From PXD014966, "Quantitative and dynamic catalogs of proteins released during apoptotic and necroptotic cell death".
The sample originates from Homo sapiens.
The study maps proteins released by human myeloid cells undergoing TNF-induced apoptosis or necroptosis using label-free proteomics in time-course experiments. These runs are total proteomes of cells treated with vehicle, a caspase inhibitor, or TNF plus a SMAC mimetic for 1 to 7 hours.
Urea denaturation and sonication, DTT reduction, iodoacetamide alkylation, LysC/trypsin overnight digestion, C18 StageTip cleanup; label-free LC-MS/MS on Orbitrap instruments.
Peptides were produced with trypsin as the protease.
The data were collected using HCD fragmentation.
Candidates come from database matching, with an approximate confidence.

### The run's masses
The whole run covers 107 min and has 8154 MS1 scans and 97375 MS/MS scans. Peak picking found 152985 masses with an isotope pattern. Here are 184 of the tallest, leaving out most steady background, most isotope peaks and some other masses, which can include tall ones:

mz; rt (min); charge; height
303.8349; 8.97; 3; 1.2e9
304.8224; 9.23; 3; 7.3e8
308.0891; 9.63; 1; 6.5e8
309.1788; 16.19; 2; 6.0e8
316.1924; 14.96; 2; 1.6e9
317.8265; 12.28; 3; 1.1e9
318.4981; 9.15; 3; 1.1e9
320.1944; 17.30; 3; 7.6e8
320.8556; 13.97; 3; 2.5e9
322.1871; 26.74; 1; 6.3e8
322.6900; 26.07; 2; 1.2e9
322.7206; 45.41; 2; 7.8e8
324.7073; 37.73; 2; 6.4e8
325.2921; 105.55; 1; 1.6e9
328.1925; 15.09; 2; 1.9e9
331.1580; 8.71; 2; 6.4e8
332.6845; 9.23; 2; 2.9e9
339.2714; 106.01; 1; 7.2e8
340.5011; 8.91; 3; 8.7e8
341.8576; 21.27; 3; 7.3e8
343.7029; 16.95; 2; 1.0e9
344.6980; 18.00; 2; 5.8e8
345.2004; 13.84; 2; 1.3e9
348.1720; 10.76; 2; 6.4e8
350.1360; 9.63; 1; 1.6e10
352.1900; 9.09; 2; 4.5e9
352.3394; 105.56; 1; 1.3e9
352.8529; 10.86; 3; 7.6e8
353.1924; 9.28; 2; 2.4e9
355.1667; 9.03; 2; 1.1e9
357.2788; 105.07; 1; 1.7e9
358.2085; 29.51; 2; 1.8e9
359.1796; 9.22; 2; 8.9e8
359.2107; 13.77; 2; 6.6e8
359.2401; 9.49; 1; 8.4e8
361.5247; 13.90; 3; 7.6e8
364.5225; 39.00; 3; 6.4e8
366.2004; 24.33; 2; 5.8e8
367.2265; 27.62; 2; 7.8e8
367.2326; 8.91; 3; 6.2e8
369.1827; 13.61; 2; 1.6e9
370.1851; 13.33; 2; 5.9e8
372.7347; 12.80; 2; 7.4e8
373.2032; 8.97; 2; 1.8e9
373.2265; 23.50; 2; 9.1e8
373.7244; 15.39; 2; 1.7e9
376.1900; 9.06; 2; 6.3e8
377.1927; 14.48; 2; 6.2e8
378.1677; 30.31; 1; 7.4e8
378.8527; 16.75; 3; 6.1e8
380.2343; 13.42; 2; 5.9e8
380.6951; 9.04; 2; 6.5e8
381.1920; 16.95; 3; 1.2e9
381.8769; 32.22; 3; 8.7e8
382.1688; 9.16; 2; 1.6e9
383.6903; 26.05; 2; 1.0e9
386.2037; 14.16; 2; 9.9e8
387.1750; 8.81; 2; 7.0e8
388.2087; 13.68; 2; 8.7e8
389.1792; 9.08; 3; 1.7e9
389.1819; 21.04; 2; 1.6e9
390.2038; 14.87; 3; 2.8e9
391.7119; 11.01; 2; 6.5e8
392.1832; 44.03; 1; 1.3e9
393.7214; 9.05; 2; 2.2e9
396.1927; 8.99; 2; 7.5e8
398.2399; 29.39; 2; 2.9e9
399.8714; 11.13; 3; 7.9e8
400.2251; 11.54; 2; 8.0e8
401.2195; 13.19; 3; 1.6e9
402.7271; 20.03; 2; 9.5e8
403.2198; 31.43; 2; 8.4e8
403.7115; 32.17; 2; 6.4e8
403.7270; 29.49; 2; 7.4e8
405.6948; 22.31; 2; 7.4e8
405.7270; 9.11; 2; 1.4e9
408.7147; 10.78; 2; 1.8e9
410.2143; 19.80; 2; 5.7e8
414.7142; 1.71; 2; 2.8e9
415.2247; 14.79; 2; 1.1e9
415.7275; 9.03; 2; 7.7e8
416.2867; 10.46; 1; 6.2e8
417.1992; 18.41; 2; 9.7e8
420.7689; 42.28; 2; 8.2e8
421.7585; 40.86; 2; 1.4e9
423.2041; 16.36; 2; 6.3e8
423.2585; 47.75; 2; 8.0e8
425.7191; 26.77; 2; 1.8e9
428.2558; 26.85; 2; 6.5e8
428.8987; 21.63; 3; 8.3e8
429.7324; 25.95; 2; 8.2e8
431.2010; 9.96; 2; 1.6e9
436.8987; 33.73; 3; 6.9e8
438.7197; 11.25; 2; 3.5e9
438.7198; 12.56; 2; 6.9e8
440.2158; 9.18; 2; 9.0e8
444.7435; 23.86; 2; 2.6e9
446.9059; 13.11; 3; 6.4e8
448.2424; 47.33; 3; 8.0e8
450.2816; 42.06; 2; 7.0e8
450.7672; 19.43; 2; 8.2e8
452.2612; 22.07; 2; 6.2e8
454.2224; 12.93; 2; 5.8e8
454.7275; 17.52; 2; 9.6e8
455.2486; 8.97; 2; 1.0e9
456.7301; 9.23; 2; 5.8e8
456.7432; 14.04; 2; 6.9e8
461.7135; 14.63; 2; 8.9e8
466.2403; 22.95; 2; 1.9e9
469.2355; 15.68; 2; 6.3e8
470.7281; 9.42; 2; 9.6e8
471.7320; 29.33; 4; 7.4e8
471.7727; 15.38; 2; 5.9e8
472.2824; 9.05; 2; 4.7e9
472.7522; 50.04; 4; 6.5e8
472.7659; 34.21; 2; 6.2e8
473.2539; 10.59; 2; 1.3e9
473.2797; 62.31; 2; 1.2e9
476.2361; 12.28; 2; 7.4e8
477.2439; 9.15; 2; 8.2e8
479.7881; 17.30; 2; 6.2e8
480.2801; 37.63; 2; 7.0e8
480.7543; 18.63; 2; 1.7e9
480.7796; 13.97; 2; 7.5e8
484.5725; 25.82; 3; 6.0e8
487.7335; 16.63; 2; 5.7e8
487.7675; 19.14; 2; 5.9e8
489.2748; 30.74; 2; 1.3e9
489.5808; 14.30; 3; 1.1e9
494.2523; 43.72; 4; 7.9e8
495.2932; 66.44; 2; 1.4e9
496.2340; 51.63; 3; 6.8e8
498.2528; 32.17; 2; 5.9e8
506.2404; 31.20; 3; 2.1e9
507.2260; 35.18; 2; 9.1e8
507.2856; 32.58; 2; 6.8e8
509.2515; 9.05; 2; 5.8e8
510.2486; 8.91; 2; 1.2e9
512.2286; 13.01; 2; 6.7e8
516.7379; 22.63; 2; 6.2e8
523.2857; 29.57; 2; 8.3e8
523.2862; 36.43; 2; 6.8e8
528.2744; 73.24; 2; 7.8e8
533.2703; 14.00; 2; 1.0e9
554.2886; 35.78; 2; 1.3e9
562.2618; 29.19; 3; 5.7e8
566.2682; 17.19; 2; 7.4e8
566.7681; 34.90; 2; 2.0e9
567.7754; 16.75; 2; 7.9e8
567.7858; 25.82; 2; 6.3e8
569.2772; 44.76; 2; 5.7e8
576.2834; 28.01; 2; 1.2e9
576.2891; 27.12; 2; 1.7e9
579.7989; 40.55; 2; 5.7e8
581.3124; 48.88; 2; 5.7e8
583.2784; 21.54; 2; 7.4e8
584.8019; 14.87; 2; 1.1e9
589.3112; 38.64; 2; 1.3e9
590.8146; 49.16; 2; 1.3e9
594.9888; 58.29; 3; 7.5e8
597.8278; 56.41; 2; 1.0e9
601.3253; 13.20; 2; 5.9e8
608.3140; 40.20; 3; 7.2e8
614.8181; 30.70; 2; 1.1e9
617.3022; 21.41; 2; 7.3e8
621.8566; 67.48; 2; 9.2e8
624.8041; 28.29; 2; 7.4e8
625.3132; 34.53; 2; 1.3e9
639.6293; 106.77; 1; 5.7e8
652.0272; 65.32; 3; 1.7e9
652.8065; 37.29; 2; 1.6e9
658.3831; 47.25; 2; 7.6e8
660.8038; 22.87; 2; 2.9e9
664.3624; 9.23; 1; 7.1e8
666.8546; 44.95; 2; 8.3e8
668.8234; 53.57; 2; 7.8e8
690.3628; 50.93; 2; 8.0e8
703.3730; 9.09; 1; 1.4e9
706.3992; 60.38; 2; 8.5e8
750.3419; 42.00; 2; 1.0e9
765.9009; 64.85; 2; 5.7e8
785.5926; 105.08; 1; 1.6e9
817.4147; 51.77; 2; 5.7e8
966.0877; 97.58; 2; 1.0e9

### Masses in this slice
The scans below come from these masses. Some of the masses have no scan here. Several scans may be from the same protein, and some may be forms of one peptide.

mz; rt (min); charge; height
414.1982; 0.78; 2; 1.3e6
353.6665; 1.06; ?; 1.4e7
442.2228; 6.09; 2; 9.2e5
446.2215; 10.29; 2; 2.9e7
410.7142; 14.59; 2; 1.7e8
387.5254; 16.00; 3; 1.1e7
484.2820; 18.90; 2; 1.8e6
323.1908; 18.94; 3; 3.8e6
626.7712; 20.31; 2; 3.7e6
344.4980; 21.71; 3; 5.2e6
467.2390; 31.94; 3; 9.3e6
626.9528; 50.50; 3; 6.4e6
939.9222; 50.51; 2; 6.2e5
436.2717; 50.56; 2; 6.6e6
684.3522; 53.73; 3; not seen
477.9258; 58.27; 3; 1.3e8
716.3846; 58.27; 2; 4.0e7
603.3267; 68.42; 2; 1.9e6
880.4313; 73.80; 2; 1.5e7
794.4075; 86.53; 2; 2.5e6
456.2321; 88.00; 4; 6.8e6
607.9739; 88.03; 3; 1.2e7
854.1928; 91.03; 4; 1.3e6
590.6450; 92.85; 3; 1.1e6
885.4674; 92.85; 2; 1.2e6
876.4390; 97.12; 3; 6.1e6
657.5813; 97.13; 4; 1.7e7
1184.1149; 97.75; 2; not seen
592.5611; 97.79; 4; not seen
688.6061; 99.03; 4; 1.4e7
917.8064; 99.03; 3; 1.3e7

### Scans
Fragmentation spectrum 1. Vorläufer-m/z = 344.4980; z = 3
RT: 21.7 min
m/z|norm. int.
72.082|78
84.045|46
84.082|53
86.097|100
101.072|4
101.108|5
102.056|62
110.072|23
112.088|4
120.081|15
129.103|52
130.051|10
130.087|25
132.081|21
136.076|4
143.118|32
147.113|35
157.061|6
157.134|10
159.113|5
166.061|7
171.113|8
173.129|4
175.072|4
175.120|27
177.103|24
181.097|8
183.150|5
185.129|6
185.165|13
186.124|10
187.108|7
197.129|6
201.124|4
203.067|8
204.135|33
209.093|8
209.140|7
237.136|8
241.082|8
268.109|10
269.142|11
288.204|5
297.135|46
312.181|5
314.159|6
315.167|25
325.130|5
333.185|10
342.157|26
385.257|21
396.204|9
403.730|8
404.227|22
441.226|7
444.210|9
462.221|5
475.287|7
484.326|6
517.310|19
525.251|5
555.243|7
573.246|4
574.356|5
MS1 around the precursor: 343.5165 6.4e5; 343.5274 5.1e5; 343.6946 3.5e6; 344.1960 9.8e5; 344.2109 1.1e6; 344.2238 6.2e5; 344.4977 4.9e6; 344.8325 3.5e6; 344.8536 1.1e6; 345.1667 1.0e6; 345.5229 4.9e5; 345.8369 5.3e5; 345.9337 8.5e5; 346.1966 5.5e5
Assigned peaks:
72.082	immonium V
84.045	immonium E-H2O
84.082	immonium K-NH3
101.108	immonium K
102.056	immonium E
110.072	immonium H
120.081	immonium F
129.103	y1-H2O
130.087	y1-NH3
147.113	y1
177.103	a1
186.124	y2-H2O
187.108	y2-NH3
204.135	y2
314.159	a2
315.167	y3-H2O
342.157	b2
441.226	b3
444.210	y4-H2O
462.221	y4
Sequence: [+57.0215]-FHVEEEGK
Conf.: 70%
Other possibilities: none of these - 30%
Protein: Phosphoglycerate kinase 1 (PGK1, P00558) (or a close relative), if the peptide is right

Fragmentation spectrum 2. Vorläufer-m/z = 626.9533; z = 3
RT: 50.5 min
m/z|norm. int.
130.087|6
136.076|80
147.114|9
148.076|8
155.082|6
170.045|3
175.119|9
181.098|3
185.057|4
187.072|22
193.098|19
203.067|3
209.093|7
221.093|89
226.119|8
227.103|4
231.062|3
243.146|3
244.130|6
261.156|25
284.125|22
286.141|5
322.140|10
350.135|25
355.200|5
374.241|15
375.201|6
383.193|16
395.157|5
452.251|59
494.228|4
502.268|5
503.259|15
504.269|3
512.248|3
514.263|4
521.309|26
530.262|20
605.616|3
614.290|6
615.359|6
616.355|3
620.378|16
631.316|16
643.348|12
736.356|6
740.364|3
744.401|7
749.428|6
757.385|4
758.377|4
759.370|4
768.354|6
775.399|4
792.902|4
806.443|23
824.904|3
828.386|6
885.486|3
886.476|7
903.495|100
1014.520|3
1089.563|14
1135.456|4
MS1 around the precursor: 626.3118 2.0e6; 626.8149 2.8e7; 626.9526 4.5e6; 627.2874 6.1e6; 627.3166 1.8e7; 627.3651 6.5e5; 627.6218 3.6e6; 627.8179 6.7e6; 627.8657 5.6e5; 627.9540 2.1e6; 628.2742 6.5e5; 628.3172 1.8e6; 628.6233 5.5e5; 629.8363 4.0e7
Assigned peaks:
175.119	y1
203.067	a2
231.062	b2
375.201	y3
503.259	y4
614.290	y5-NH3
631.316	y5
736.356	y12-CH4SO++
744.401	y6
768.354	y12++
792.902	y13-CH4SO++
824.904	y13++
828.386	b7
1135.456	b9
Sequence: DDIQRAEC[+57.0215]M[+15.9949]LQQAER
Conf.: 90%
Protein: Plastin-2 (LCP1, P13796)
Probable second peptide in the scan: YGEPGEVFINK (2+, m/z 626.81): y1 147.114, b2 221.093, y2 261.156, b3 350.135, y3 374.241, y4 521.309, y5 620.378, y7 806.443, y8 903.495, y10 1089.563

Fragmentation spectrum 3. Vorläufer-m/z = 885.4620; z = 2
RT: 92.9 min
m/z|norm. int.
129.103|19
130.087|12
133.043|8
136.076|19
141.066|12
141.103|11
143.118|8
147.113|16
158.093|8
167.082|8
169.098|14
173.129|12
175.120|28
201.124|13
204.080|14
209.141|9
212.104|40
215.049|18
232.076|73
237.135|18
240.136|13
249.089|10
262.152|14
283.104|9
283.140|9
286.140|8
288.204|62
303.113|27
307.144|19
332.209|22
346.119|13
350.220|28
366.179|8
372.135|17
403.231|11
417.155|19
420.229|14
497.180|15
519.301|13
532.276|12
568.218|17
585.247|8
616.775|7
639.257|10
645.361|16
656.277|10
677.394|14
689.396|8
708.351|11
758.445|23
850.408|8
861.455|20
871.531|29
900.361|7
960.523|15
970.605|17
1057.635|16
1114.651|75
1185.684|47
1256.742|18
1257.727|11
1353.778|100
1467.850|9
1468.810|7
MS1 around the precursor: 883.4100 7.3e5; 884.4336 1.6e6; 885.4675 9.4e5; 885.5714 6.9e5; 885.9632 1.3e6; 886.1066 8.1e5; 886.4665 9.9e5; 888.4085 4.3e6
Assigned peaks:
133.043	immonium C(cam)
141.103	int. PA-CO
158.093	y1-NH3
169.098	int. PA
175.120	y1
204.080	a2
212.104	int. NP
232.076	b2
240.136	int. PAA
283.140	int. ANP
288.204	y2
303.113	b3
346.119	int. C[+57.0215]AN
403.231	y3
417.155	b4
497.180	b5-NH3
532.276	y4
568.218	b6-NH3
585.247	b6
639.257	b7-NH3
645.361	y5
656.277	b7
677.394	y13++
758.445	y6
871.531	y7
970.605	y8
1057.635	y9
1114.651	y10
1185.684	y11
1256.742	y12
1353.778	y13
Sequence: AC[+57.0215]ANPAAGSVILLEN[+0.9840]LR
Conf.: 99%
Protein: Phosphoglycerate kinase 1 (PGK1, P00558)

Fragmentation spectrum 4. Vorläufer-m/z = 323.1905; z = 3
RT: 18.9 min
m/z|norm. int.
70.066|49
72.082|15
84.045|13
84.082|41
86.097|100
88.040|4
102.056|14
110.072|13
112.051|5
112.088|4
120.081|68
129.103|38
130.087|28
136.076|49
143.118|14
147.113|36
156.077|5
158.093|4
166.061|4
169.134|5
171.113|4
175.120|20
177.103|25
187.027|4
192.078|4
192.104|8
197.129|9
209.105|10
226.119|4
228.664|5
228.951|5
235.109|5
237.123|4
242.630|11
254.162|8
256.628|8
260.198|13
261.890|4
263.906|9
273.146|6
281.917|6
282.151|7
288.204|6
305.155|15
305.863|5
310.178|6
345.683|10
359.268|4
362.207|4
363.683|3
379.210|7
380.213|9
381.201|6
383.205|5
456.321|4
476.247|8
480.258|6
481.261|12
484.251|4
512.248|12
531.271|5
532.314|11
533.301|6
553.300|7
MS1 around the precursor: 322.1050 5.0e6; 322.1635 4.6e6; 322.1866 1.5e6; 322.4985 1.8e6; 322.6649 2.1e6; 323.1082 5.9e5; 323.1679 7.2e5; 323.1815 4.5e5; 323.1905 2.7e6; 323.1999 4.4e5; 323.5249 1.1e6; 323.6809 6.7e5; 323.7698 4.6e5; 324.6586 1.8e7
Assigned peaks:
70.066	immonium P
72.082	immonium V
84.045	immonium E-H2O
84.082	immonium K-NH3
86.097	immonium L/I
102.056	immonium E
112.088	immonium R-NH3
129.103	y1-H2O
130.087	y1-NH3
147.113	y1
192.104	b3++
228.664	y4++
254.162	b2
256.628	b4++
260.198	y2
305.155	b5++
345.683	b6-H2O++
359.268	y3
383.205	b3
456.321	y4
484.251	a4
512.248	b4
Sequence: PREEPVLK
Conf.: 99%
Protein: Histone-lysine N-methyltransferase NSD3 (NSD3, Q9BZ95)

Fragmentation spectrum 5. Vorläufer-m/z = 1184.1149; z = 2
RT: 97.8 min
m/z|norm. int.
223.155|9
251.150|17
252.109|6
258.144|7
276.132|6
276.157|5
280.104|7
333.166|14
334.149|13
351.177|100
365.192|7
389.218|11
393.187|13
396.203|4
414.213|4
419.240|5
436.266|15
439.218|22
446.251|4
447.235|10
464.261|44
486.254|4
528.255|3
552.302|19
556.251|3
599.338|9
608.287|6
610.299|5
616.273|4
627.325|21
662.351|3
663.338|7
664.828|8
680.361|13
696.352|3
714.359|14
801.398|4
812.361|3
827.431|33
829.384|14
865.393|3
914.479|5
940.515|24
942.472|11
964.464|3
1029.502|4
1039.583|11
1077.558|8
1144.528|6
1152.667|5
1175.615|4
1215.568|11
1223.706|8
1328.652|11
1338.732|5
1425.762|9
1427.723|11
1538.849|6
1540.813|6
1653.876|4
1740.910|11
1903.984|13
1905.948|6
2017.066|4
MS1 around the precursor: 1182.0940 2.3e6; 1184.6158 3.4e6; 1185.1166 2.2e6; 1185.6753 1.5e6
Assigned peaks:
223.155	int. HL-CO
251.150	int. HL
252.109	int. NH
258.144	y2-H2O
276.132	int. FQ
276.157	y2
333.166	b3-H2O
334.149	b3-NH3
351.177	b3
365.192	int. NHL
389.218	int. IFQ
414.213	int. HLY
436.266	a4
439.218	y3
446.251	b4-H2O
447.235	b4-NH3
464.261	b4
528.255	int. NHLY
552.302	y4
608.287	b11++
610.299	b5-NH3
627.325	b5
662.351	y5-H2O
663.338	y5-NH3
664.828	b12++
680.361	y5
696.352	b6-H2O
714.359	b6
812.361	b7-NH3
827.431	y6
829.384	b7
914.479	a8
940.515	y7
942.472	b8
1029.502	b9
1039.583	y8
1077.558	y18++
1144.528	b10
1152.667	y9
1215.568	b11
1223.706	y10
1328.652	b12
1338.732	y11
1425.762	y12
1427.723	b13
1538.849	y13
1540.813	b14
1653.876	y14
1740.910	y15
1903.984	y16
2017.066	y17
Sequence: VNHLYSDLSDALVIFQLYEK
Conf.: 99%
Protein: Plastin-2 (LCP1, P13796)

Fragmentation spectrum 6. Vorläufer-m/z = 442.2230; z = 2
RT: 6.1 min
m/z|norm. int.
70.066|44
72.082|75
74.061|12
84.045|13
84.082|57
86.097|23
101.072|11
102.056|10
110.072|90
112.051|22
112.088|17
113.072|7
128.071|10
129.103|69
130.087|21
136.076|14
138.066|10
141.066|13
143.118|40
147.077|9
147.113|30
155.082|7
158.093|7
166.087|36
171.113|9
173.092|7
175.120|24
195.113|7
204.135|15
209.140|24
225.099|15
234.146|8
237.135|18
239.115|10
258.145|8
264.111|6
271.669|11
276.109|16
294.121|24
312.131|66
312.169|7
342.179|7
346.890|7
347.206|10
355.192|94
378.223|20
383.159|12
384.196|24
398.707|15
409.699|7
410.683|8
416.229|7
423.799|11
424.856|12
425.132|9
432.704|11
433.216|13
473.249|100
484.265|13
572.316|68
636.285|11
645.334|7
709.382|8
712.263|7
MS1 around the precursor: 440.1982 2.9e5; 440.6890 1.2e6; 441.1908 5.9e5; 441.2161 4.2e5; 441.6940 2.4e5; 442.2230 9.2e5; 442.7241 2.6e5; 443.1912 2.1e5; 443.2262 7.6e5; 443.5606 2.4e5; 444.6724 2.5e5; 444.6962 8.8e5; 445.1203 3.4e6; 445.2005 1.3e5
Assigned peaks:
70.066	immonium P
72.082	immonium V
110.072	immonium H
112.088	immonium R-NH3
147.077	a2
155.082	int. GP
158.093	y1-NH3
175.120	y1
209.140	int. HV-CO
225.099	int. SH
237.135	int. HV
294.121	b3-H2O
312.131	b3
312.169	y3-NH3
355.192	y7++
398.707	y8++
416.229	y4
433.216	parent-H2O++
473.249	y5
572.316	y6
709.382	y7
Sequence: SSHVGSGPR
Conf.: 99%
Protein: U8 snoRNA-decapping enzyme (NUDT16, Q96DE0)

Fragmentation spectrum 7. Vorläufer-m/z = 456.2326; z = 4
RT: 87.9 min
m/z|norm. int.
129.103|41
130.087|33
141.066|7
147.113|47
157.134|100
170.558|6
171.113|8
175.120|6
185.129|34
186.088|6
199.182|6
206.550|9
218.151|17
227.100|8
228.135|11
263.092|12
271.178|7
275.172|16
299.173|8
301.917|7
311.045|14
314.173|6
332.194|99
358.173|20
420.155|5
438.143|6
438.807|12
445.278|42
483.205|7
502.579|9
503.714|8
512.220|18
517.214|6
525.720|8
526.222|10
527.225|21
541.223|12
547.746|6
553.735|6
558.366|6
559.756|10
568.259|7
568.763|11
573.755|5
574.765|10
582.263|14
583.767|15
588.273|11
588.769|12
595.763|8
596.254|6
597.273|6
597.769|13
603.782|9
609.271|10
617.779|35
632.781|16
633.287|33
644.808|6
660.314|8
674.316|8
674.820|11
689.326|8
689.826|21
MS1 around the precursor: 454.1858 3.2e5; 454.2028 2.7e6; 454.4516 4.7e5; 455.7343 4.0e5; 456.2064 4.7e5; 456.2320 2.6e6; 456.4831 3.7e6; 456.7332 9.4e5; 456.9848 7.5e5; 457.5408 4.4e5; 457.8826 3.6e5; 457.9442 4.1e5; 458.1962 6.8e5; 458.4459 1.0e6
Assigned peaks:
129.103	y1-H2O
130.087	y1-NH3
147.113	y1
157.134	a2
171.113	int. LG
185.129	b2
186.088	int. GGA
218.151	y2
228.135	int. LGG
275.172	y3
299.173	int. LGGA
314.173	b3
332.194	y4
445.278	y5
558.366	y6
597.273	b10++
632.781	b11++
689.326	b12++
Sequence: ALESPERPFLAILGGAK and an iron(III) ion in place of three protons (+52.911 Da), position not fixed by the fragments
Conf.: 90%
Protein: Phosphoglycerate kinase 1 (PGK1, P00558)

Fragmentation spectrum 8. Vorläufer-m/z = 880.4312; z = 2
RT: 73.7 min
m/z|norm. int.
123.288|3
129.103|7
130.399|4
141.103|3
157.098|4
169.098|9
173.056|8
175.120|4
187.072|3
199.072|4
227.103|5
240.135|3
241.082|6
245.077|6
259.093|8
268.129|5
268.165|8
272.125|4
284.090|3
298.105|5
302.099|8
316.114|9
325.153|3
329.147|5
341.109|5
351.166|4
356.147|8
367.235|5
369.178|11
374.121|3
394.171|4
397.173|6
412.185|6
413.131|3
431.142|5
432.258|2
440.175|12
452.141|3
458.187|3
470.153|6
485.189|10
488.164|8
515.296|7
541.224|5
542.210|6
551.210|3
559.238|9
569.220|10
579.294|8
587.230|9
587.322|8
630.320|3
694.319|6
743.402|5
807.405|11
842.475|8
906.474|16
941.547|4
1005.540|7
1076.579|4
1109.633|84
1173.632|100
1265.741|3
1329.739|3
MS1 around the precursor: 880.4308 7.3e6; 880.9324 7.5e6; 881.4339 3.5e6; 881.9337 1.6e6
Assigned peaks:
129.103	int. GV-CO
141.103	int. PA-CO
157.098	int. GV
169.098	int. PA
173.056	b2
175.120	y1
187.072	int. EG
241.082	int. EE-H2O
245.077	int. DE
259.093	int. EE
268.165	int. VPA
284.090	b3-H2O
298.105	int. EEG-H2O
302.099	b3
316.114	int. EEG
367.235	int. VPAV
374.121	int. DEE
413.131	b4-H2O
431.142	b4
432.258	y4
470.153	b5-H2O
488.164	b5
515.296	y5-CH4SO
559.238	a6
569.220	b6-H2O
579.294	y5
587.230	b6
587.322	y11++
630.320	y6-CH4SO
694.319	y6
743.402	y7-CH4SO
807.405	y7
842.475	y8-CH4SO
906.474	y8
941.547	y9-CH4SO
1005.540	y9
1076.579	y10
1109.633	y11-CH4SO
1173.632	y11
Sequence: GDEEGVPAVVIDM[+15.9949]SGLR
Conf.: 99%
Protein: Plastin-2 (LCP1, P13796)

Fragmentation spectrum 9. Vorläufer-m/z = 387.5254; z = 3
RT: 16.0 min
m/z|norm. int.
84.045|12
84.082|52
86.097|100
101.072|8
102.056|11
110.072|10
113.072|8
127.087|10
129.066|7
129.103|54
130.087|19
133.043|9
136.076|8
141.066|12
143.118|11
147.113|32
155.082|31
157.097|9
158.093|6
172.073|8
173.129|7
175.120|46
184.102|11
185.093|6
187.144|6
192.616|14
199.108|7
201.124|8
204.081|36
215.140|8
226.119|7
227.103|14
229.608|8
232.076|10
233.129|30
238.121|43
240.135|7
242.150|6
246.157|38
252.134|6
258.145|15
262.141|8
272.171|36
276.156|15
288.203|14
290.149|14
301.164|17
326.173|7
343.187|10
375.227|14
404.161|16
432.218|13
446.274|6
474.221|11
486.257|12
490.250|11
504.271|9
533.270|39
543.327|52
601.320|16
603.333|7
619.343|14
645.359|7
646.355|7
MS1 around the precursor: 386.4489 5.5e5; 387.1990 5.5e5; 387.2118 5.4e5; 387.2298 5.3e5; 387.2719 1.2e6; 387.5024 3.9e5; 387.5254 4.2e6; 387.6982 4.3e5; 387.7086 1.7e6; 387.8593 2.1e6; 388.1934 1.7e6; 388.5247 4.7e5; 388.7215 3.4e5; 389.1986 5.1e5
Assigned peaks:
84.045	immonium E-H2O
84.082	immonium K-NH3
102.056	immonium E
129.103	y1-H2O
130.087	y1-NH3
133.043	immonium C(cam)
147.113	y1
226.119	b2-H2O
227.103	b2-NH3
258.145	y2-H2O
276.156	y2
301.164	y5++
375.227	y3
404.161	b3
486.257	y4-H2O
504.271	y4
601.320	y5
Sequence: KDC[+57.0215]VGPEVEK
Conf.: 99%
Protein: Phosphoglycerate kinase 1 (PGK1, P00558)

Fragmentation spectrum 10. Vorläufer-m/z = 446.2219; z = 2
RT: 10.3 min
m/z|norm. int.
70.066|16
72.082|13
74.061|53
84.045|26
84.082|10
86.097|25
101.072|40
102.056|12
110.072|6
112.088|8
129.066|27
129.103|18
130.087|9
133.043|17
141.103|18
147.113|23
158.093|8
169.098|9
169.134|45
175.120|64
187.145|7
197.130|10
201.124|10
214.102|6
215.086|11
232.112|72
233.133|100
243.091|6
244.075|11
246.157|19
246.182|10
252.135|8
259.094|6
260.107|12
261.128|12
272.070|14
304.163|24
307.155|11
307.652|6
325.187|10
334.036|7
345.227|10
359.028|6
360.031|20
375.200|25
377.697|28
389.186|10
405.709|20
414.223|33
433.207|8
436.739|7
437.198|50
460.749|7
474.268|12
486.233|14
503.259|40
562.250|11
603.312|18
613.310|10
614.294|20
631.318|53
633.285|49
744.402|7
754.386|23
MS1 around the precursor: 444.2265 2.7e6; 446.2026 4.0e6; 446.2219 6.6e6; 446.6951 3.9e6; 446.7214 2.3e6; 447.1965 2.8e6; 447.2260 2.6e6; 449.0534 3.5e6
Against scan 2, this peptide measures about 987.41 Da lighter. Recurring here: that scan's y1, y3, y4, y5 and y6.
Assigned peaks:
84.045	immonium E-H2O
86.097	immonium L/I
101.072	immonium Q
102.056	immonium E
112.088	immonium R-NH3
158.093	y1-NH3
175.120	y1
197.130	b2-CH4SO
233.133	a2
252.135	y4++
261.128	b2
304.163	y2
307.155	y5-H2O++
307.652	y5-NH3++
325.187	b3-CH4SO
375.200	y3
389.186	b3
414.223	parent-CH4SO++
486.233	y4-NH3
503.259	y4
613.310	y5-H2O
614.294	y5-NH3
631.318	y5
744.402	y6
Sequence: M[+15.9949]LQQAER
Conf.: 99%
Protein: Plastin-2 (LCP1, P13796)

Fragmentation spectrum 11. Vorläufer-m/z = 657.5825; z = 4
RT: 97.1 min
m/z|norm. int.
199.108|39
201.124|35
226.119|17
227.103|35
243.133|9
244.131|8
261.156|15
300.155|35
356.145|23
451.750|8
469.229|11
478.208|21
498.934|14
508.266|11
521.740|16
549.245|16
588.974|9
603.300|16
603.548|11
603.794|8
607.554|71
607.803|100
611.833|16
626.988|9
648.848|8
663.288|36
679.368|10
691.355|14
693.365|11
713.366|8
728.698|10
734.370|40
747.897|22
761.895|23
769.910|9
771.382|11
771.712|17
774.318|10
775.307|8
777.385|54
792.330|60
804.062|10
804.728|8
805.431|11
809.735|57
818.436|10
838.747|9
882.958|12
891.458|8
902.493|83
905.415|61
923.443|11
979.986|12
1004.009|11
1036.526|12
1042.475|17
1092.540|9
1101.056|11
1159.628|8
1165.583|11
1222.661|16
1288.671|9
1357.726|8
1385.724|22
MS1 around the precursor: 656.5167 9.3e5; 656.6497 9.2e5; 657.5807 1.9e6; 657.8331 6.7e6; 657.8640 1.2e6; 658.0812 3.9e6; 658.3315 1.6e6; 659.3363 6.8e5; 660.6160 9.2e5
Assigned peaks:
199.108	int. PE-CO
201.124	b2
227.103	int. PE
243.133	int. EL
244.131	y2-NH3
261.156	y2
356.145	int. PEE
469.229	int. PEEL
478.208	y4
521.740	y9++
549.245	y5
607.554	y20++++
607.803	y20++++ 13C
663.288	y6
691.355	y17+++
734.370	y18+++
774.318	y7-H2O
775.307	y7-NH3
777.385	y19+++
792.330	y7
809.735	y20+++
838.747	y21+++
905.415	y8
923.443	y15++
979.986	y16++
1036.526	y17++
1042.475	y9
1092.540	y18-NH3++
1101.056	y18++
Sequence: LSPEELLLRWANYHLENAGC[+57.0215]NK
Conf.: 99%
Protein: Plastin-2 (LCP1, P13796)

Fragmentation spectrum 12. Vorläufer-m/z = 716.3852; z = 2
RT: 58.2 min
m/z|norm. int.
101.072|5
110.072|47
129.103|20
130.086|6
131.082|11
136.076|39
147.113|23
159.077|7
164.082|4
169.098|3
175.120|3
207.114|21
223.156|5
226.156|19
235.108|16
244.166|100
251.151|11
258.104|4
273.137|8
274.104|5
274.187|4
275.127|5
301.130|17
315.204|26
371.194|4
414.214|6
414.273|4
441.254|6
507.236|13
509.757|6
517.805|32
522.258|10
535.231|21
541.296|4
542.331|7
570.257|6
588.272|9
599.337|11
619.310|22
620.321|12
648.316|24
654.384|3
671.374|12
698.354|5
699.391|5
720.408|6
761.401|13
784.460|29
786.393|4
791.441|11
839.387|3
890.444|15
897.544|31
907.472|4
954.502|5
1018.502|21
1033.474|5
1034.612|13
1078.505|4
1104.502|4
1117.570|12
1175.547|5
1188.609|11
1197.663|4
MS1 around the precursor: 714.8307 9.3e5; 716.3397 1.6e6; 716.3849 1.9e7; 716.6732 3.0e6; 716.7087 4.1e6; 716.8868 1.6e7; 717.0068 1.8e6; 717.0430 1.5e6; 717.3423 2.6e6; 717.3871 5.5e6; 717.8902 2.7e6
Assigned peaks:
101.072	immonium Q
110.072	immonium H
129.103	y1-H2O
130.086	y1-NH3
136.076	immonium Y
147.113	y1
169.098	int. AP
207.114	a2
223.156	int. HL-CO
226.156	y2-H2O
235.108	b2
244.166	y2
251.151	int. HL
273.137	int. YH-CO
301.130	int. YH
315.204	y3
371.194	int. LEQ
414.214	int. YHL
414.273	y4
507.236	a4
509.757	b8++
517.805	y9++
535.231	b4
542.331	y5
599.337	y10++
620.321	a5
648.316	b5
671.374	y6
761.401	b6
784.460	y7
890.444	b7
897.544	y8
1018.502	b8
1034.612	y9
1117.570	b9
1188.609	b10
1197.663	y10
Sequence: AYYHLLEQVAPK
Conf.: 99%
Protein: Plastin-2 (LCP1, P13796)
Probable second peptide in the scan: SADESGQALLAAGHYASDEVR (3+, m/z 716.34): b2 159.077, y1 175.120, b3 274.104, y2 274.187, y7 839.387, y9 1033.474, y11 1175.547

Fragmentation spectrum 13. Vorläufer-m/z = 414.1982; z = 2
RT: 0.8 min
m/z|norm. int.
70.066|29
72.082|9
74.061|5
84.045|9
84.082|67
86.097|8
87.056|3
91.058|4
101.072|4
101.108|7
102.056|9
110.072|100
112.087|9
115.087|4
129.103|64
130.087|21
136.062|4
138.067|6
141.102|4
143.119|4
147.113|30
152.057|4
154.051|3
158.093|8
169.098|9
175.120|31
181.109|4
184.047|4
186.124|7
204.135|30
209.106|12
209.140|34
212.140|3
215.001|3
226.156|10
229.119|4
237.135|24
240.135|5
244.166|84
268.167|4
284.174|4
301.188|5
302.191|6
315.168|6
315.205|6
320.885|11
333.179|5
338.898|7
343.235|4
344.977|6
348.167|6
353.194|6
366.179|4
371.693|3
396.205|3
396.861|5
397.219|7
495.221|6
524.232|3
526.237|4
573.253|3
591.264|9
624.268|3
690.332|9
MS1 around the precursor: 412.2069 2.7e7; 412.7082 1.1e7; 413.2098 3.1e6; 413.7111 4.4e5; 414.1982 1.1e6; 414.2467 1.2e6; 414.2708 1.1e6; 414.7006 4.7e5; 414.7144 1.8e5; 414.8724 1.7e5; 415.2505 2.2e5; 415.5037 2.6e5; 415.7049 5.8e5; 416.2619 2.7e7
Assigned peaks:
72.082	immonium V
84.045	immonium E-H2O
84.082	immonium K-NH3
101.108	immonium K
102.056	immonium E
110.072	immonium H
129.103	y1-H2O
130.087	y1-NH3
147.113	y1
186.124	y2-H2O
204.135	y2
209.140	a2
237.135	b2
315.168	y3-H2O
333.179	y3
348.167	b3-H2O
366.179	b3
495.221	b4
573.253	y5-H2O
591.264	y5
624.268	b5
690.332	y6
Sequence: HVEEEGK
Conf.: 99%
Protein: Phosphoglycerate kinase 1 (PGK1, P00558) (or a close relative)

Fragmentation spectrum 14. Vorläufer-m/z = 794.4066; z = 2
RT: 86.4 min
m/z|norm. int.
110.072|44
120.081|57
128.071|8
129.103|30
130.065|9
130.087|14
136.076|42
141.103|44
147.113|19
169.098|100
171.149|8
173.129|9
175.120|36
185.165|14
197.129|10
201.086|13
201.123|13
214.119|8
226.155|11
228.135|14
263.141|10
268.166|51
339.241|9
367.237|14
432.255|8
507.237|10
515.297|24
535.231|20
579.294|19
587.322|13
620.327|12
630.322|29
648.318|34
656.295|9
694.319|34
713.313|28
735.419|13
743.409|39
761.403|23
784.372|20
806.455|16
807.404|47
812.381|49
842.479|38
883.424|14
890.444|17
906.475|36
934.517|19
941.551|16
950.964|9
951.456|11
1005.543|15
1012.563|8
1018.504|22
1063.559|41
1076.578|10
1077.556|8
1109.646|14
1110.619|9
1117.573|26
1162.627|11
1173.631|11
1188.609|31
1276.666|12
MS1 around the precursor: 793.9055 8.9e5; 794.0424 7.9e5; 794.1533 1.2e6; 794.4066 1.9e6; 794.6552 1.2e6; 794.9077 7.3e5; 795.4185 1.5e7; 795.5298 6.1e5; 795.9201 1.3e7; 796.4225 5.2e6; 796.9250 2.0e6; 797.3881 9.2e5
Relative to scan 8, the neutral mass is about 172.05 Da lighter. Shared peaks include that scan's y5, y6, y7, y8, y9, y10, y11 and y11++.
Assigned peaks:
175.120	y1
432.255	y4
515.297	y5-CH4SO
579.294	y5
587.322	y11++
630.322	y6-CH4SO
694.319	y6
743.409	y7-CH4SO
807.404	y7
842.479	y8-CH4SO
906.475	y8
1005.543	y9
1076.578	y10
1173.631	y11
Sequence: EEGVPAVVIDM[+15.9949]SGLR
Conf.: 99%
Protein: Plastin-2 (LCP1, P13796)

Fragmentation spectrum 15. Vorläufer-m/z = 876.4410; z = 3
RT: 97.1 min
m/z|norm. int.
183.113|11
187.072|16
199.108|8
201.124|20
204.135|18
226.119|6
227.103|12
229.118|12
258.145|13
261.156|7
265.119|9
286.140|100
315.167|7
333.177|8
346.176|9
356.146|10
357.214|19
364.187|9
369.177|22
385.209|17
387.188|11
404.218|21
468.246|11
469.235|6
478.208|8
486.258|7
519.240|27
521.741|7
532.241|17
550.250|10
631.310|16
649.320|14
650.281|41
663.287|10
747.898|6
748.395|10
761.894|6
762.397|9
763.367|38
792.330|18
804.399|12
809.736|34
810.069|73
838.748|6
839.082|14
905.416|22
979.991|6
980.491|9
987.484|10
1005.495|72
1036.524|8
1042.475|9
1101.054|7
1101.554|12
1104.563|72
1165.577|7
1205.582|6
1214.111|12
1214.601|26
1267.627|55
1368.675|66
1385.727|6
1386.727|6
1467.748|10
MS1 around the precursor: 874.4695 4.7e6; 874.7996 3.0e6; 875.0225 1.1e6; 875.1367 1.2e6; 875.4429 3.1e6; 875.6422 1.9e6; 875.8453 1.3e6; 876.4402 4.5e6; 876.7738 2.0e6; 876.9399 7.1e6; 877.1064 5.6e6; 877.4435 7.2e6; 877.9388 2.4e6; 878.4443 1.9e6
Same neutral mass as scan 11, at another charge and at about the same time. The peaks in common include that scan's y8, y9, y9++, y16++, y17++, y18++, y20+++ and y21+++.
Assigned peaks:
183.113	b2-H2O
201.124	b2
261.156	y2
478.208	y4
521.741	y9++
663.287	y6
792.330	y7
809.736	y20+++
810.069	y20+++ 13C
838.748	y21+++
839.082	y21+++ 13C
905.416	y8
979.991	y16++
980.491	y16++ 13C
1036.524	y17++
1042.475	y9
1101.054	y18++
1101.554	y18++ 13C
1165.577	y19++
1205.582	y20-NH3++
1214.111	y20++
Sequence: LSPEELLLRWANYHLENAGC[+57.0215]NK
Conf.: 90%
Protein: Plastin-2 (LCP1, P13796)
Probable second peptide in the scan: VGEVTYVELLMDAEGK (2+, m/z 876.94): y2 204.135, b3 286.140, y3 333.177, b4 385.209, y4 404.218, b5 486.258, y5 519.240, b6 649.320, y6 650.281, y7 763.367, y9 1005.495, y10 1104.563, y11 1267.627, y12 1368.675, y13 1467.748

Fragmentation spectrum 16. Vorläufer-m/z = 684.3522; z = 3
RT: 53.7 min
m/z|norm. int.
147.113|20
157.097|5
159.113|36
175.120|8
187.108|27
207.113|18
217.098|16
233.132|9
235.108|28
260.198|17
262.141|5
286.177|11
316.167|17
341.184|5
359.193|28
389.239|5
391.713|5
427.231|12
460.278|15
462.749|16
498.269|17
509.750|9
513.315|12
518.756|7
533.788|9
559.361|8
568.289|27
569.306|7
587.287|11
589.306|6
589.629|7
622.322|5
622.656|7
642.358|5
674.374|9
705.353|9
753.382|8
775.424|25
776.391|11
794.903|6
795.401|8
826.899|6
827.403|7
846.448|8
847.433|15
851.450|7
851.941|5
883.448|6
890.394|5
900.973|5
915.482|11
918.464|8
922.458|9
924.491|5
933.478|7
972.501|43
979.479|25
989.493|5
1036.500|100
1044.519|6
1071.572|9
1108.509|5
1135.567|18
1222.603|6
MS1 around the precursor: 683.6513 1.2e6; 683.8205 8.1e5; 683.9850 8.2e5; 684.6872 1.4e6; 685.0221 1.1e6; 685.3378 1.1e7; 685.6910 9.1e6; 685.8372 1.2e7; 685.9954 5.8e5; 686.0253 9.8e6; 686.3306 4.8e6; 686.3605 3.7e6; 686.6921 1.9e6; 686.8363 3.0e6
Assigned peaks:
147.113	y1
159.113	a2
187.108	b2
262.141	y2
286.177	b3
341.184	y3-H2O
359.193	y3
587.287	y5
622.322	y17+++
622.656	y17+++ 13C
753.382	y14++
794.903	y15-CH4SO++
795.401	y15-CH4SO++ 13C
826.899	y15++
827.403	y15++ 13C
883.448	y16++
Sequence: SVVLM[+15.9949]SHLGRPDGVPMPDK
Conf.: 90%
Protein: Phosphoglycerate kinase 1 (PGK1, P00558)

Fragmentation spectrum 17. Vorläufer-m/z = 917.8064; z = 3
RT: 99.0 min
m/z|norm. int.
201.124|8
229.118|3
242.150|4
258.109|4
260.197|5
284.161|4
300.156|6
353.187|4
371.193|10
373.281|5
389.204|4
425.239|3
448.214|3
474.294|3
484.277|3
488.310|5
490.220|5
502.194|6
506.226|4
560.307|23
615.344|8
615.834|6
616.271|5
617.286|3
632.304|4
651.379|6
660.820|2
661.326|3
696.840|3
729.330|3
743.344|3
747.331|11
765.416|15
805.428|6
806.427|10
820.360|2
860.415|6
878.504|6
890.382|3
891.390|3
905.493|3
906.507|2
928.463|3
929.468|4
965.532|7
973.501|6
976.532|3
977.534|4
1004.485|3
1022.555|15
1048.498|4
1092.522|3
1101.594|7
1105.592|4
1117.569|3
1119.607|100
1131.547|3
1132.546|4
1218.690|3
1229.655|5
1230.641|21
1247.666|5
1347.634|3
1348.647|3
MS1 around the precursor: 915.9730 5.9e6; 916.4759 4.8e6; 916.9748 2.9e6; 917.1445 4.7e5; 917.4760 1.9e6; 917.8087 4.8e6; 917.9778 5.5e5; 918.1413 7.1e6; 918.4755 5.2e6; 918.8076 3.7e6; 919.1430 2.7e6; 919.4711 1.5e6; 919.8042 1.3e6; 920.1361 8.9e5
Assigned peaks:
201.124	b2
229.118	int. ID
242.150	int. IQ
260.197	y2
284.161	b3-H2O
300.156	int. IDA
371.193	b4-H2O
373.281	y3
389.204	b4
484.277	b5-H2O
488.310	y4
506.226	int. INYD
560.307	y10++
632.304	int. PGSINY
651.379	y5
765.416	y6
878.504	y7
965.532	y8
1022.555	y9
1092.522	b10
1101.594	y10-H2O
1119.607	y10
1229.655	y11-H2O
1230.641	y11-NH3
1247.666	y11
Sequence: ISTSLPVLDLIDAIQPGSINYDLLK with an iron(III) ion in place of three protons (+52.911 Da); the site is not settled
Conf.: 90%
Protein: Plastin-2 (LCP1, P13796)

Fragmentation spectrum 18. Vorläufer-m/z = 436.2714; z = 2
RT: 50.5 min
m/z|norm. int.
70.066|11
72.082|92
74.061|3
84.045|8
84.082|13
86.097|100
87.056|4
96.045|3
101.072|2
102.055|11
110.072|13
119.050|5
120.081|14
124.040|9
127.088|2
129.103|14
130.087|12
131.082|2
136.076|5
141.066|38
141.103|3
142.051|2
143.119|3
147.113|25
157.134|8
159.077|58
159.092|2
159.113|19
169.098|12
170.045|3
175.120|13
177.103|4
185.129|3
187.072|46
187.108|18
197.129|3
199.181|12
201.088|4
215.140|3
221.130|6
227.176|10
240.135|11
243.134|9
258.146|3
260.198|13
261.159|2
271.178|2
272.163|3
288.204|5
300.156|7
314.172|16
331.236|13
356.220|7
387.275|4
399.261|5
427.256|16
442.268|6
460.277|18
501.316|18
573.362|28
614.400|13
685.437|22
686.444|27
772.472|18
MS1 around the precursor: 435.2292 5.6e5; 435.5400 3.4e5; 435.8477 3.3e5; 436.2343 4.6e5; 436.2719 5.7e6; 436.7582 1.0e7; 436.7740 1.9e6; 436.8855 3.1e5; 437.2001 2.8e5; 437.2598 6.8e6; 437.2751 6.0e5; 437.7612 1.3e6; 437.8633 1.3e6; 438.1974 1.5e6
Assigned peaks:
72.082	immonium V
86.097	immonium L/I
87.056	immonium N
159.113	a2
169.098	b2-H2O
175.120	y1
187.108	b2
240.135	b3-H2O
258.146	b3
271.178	y2-NH3
272.163	int. SAL
288.204	y2
387.275	y3
501.316	y4
614.400	y5
685.437	y6
772.472	y7
Sequence: VSALNVLR
Conf.: 99%
Protein: Electrogenic aspartate/glutamate antiporter SLC25A12, mitochondrial (SLC25A12, O75746)

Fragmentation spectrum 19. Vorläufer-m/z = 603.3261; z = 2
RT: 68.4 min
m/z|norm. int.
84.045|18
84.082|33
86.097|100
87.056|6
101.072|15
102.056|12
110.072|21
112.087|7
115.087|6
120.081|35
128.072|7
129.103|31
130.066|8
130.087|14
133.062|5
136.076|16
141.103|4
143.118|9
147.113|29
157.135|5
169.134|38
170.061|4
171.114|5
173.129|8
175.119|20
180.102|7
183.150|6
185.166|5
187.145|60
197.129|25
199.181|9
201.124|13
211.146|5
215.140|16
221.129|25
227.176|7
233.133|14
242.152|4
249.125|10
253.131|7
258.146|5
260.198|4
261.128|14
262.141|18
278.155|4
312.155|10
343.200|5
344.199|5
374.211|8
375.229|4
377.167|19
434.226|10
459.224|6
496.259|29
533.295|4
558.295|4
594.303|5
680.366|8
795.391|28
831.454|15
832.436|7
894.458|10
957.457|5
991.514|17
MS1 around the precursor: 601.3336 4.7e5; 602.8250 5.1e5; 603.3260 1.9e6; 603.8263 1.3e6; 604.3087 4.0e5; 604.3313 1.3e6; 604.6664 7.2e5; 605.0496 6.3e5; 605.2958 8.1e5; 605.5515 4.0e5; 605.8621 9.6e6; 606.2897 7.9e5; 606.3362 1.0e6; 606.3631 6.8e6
Assigned peaks:
84.082	immonium K-NH3
86.097	immonium L/I
120.081	immonium F
129.103	y1-H2O
130.087	y1-NH3
147.113	y1
173.129	int. VT-CO
183.150	int. LP-CO
187.145	a2
197.129	b2-H2O
201.124	int. VT
211.146	int. LP
215.140	b2
258.146	y5-H2O++
262.141	y2
312.155	int. PVD
434.226	y4
459.224	int. PVDF
496.259	y9++
533.295	y5
558.295	int. PVDFV
680.366	y6
795.391	y7
894.458	y8
991.514	y9
Sequence: TLPVDFVTADK
Conf.: 99%
Protein: Phosphoglycerate kinase 1 (PGK1, P00558)

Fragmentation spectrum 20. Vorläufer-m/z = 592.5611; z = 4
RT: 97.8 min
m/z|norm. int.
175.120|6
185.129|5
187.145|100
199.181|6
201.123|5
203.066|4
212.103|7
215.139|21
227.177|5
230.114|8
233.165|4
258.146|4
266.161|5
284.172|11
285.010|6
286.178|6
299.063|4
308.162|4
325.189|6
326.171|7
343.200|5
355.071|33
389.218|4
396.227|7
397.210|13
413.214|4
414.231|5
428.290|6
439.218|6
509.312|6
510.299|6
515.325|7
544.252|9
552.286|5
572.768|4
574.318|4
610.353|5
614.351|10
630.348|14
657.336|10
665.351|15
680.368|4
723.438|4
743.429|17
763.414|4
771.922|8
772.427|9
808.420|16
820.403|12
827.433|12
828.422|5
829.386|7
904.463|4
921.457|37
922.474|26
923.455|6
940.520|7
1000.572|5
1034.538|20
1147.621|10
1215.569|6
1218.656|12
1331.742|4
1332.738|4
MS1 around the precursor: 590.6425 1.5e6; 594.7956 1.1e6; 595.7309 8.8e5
Same neutral mass as scan 5, in a different charge state and at about the same time. Shared peaks include scan 5's b7, b11, y3, y5, y6 and y7.
Assigned peaks:
258.146	y2-H2O
439.218	y3
572.768	b10++
680.368	y5
827.433	y6
829.386	b7
940.520	y7
1215.569	b11
Sequence: VNHLYSDLSDALVIFQLYEK
Conf.: 90%
Protein: Plastin-2 (LCP1, P13796)

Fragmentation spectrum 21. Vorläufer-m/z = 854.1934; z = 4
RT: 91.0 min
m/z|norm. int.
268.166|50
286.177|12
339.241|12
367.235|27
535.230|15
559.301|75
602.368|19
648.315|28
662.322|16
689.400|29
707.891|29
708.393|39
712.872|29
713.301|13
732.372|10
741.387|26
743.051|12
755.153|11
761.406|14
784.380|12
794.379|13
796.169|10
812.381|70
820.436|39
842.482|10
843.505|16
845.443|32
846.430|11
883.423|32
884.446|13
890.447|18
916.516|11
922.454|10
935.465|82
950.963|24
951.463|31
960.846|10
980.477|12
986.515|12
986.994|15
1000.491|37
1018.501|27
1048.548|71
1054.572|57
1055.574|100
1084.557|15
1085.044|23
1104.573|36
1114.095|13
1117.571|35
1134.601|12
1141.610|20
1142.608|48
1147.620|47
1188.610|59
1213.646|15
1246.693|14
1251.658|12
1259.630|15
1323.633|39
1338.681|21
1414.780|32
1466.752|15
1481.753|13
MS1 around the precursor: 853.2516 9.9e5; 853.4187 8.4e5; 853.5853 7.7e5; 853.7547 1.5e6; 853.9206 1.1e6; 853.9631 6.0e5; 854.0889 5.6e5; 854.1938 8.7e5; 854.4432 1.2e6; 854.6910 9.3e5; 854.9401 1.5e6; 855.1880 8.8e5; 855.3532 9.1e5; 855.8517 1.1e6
Relative to scan 12, this peptide measures about 1981.99 Da heavier. Recurring here: scan 12's b4, b5, b6, b7, b8, b9 and b10.
Assigned peaks:
268.166	int. VAP
367.235	int. VPAV
535.230	b4
602.368	y5
648.315	b5
689.400	y6
707.891	y13++
708.393	y13++ 13C
761.406	b6
820.436	y7
890.447	b7
922.454	b16++
935.465	y8
950.963	b17++
951.463	b17++ 13C
1000.491	b18++
1018.501	b8
1048.548	y9
1084.557	b20++
1104.573	y21-H2O++
1117.571	b9
1147.620	y10
1188.610	b10
1246.693	y11
1414.780	y13
Sequence: AYYHLLEQVAPKGDEEGVPAVVIDMSGLREK
Conf.: 99%
Protein: Plastin-2 (LCP1, P13796)

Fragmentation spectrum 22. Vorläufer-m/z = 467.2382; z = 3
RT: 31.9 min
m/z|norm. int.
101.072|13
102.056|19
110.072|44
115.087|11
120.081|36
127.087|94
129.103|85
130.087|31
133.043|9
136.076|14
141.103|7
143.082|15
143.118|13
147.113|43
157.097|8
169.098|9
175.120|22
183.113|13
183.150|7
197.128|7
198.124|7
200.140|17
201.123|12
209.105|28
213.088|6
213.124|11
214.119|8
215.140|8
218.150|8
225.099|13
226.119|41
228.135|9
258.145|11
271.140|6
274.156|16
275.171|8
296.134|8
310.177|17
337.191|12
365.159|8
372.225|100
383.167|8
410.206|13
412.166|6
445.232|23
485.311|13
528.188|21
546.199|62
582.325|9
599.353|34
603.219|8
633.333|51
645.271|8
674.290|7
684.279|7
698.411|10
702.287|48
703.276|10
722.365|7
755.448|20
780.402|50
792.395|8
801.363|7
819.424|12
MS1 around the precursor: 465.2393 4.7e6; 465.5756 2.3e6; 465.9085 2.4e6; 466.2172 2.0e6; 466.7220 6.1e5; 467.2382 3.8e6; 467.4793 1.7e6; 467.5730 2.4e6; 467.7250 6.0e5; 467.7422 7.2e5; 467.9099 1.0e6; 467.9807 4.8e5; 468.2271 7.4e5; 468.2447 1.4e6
Assigned peaks:
101.072	immonium Q
110.072	immonium H
129.103	y1-H2O
130.087	y1-NH3
147.113	y1
157.097	int. VG
198.124	int. PQ-CO
200.140	int. NL-CO
209.105	b2
214.119	int. VN
225.099	int. HS
226.119	int. PQ
228.135	int. NL
258.145	y2-NH3
271.140	int. GVN
275.171	y2
296.134	b3
365.159	b4-H2O
372.225	y3
383.167	b4
485.311	y4
528.188	b5-H2O
546.199	b5
582.325	y5-NH3
599.353	y5
645.271	b6
674.290	a7
684.279	b7-H2O
698.411	y6
702.287	b7
755.448	y7
801.363	b8
Sequence: AHSSM[+31.9898]VGVNLPQK
Conf.: 90%
Protein: Phosphoglycerate kinase 1 (PGK1, P00558)

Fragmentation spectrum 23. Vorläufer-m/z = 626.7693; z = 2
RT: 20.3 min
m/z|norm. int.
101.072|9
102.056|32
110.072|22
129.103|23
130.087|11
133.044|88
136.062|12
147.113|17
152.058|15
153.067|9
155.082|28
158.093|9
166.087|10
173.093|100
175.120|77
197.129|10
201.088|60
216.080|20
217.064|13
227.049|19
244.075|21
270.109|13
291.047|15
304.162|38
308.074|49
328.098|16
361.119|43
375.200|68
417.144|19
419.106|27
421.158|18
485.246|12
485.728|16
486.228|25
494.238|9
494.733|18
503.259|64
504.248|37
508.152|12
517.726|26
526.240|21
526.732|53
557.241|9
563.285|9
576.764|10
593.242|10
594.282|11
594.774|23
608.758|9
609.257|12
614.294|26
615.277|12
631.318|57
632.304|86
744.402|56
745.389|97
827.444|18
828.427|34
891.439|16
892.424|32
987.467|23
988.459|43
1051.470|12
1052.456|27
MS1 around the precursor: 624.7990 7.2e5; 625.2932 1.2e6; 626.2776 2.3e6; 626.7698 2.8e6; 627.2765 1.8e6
Relative to scan 10, the neutral mass is about 361.09 Da heavier. Shared peaks include that scan's y1, y2, y3 and y4.
Assigned peaks:
101.072	immonium Q
102.056	immonium E
133.044	immonium C(cam)
158.093	y1-NH3
173.093	a2
175.120	y1
201.088	b2
304.162	y2
308.074	int. C[+57.0215]M[+15.9949]
361.119	b3
375.200	y3
421.158	int. C[+57.0215]M[+15.9949]L
485.246	y4-H2O
486.228	y4-NH3
494.733	y8-CH4SO++
503.259	y4
508.152	b4
517.726	y8-H2O++
526.732	y8++
557.241	b5-CH4SO
594.774	parent-CH4SO++
614.294	y5-H2O
615.277	y5-NH3
632.304	y5
745.389	y6
828.427	y7-CH4SO
892.424	y7
988.459	y8-CH4SO
1052.456	y8
Sequence: AEC[+57.0215]M[+15.9949]LQ[+0.9840]QAER
Conf.: 65%
Other possibilities: AEC[+57.0215]M[+15.9949]LQQ[+0.9840]AER - 30%
The doubt is over which residue is modified.
Protein: Plastin-2 (LCP1, P13796)

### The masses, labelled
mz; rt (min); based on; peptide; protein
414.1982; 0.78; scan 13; HVEEEGK; PGK1 (or a close relative)
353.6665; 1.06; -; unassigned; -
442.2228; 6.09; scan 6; SSHVGSGPR; NUDT16
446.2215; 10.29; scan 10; M[+15.9949]LQQAER; LCP1
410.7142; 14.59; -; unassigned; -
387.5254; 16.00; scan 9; KDC[+57.0215]VGPEVEK; PGK1
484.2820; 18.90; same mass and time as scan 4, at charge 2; PREEPVLK; NSD3
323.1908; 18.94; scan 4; PREEPVLK; NSD3
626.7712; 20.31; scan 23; AEC[+57.0215]M[+15.9949]LQ[+0.9840]QAER (site uncertain); LCP1
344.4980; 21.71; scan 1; [+57.0215]-FHVEEEGK (uncertain); PGK1 (or a close relative), if the peptide is right
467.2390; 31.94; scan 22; AHSSM[+31.9898]VGVNLPQK; PGK1
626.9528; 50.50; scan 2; DDIQRAEC[+57.0215]M[+15.9949]LQQAER; LCP1
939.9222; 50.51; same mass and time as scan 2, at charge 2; DDIQRAEC[+57.0215]M[+15.9949]LQQAER; LCP1
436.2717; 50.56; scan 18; VSALNVLR; SLC25A12
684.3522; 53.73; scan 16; SVVLM[+15.9949]SHLGRPDGVPMPDK; PGK1
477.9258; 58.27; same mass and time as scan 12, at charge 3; AYYHLLEQVAPK; LCP1
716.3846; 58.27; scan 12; AYYHLLEQVAPK; LCP1
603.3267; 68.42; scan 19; TLPVDFVTADK; PGK1
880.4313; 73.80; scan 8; GDEEGVPAVVIDM[+15.9949]SGLR; LCP1
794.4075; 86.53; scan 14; EEGVPAVVIDM[+15.9949]SGLR; LCP1
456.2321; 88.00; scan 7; ALESPERPFLAILGGAK + an iron(III) ion in place of three protons (+52.911 Da) (site open); PGK1
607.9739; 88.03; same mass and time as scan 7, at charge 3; ALESPERPFLAILGGAK with an iron(III) ion in place of three protons (+52.911 Da) (unlocalised); PGK1
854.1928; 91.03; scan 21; AYYHLLEQVAPKGDEEGVPAVVIDMSGLREK; LCP1
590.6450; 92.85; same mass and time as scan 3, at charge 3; AC[+57.0215]ANPAAGSVILLEN[+0.9840]LR; PGK1
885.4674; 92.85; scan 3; AC[+57.0215]ANPAAGSVILLEN[+0.9840]LR; PGK1
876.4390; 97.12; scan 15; LSPEELLLRWANYHLENAGC[+57.0215]NK; LCP1
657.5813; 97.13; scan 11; LSPEELLLRWANYHLENAGC[+57.0215]NK; LCP1
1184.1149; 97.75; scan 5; VNHLYSDLSDALVIFQLYEK; LCP1
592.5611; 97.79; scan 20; VNHLYSDLSDALVIFQLYEK; LCP1
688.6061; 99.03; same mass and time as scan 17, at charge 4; ISTSLPVLDLIDAIQPGSINYDLLK and an iron(III) ion in place of three protons (+52.911 Da), position not fixed by the fragments; LCP1
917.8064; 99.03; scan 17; ISTSLPVLDLIDAIQPGSINYDLLK and an iron(III) ion in place of three protons (+52.911 Da), position not fixed by the fragments; LCP1

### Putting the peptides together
- Scans 2, 5, 8, 10, 11, 12, 14, 15, 17, 20, 21 and 23: 10 peptides of Plastin-2 (LCP1, P13796). These scans cover residues 264-285, 298-343, 413-432 and 546-570 of its 627 residues.
- Scans 3, 7, 9, 13, 16, 19 and 22: 7 peptides of Phosphoglycerate kinase 1 (PGK1, P00558). These scans cover residues 57-75, 97-123, 125-131, 172-184, 200-216 and 281-291 of its 417 residues. 1 of the peptides could also come from a close relative. Scan 1 may belong here too.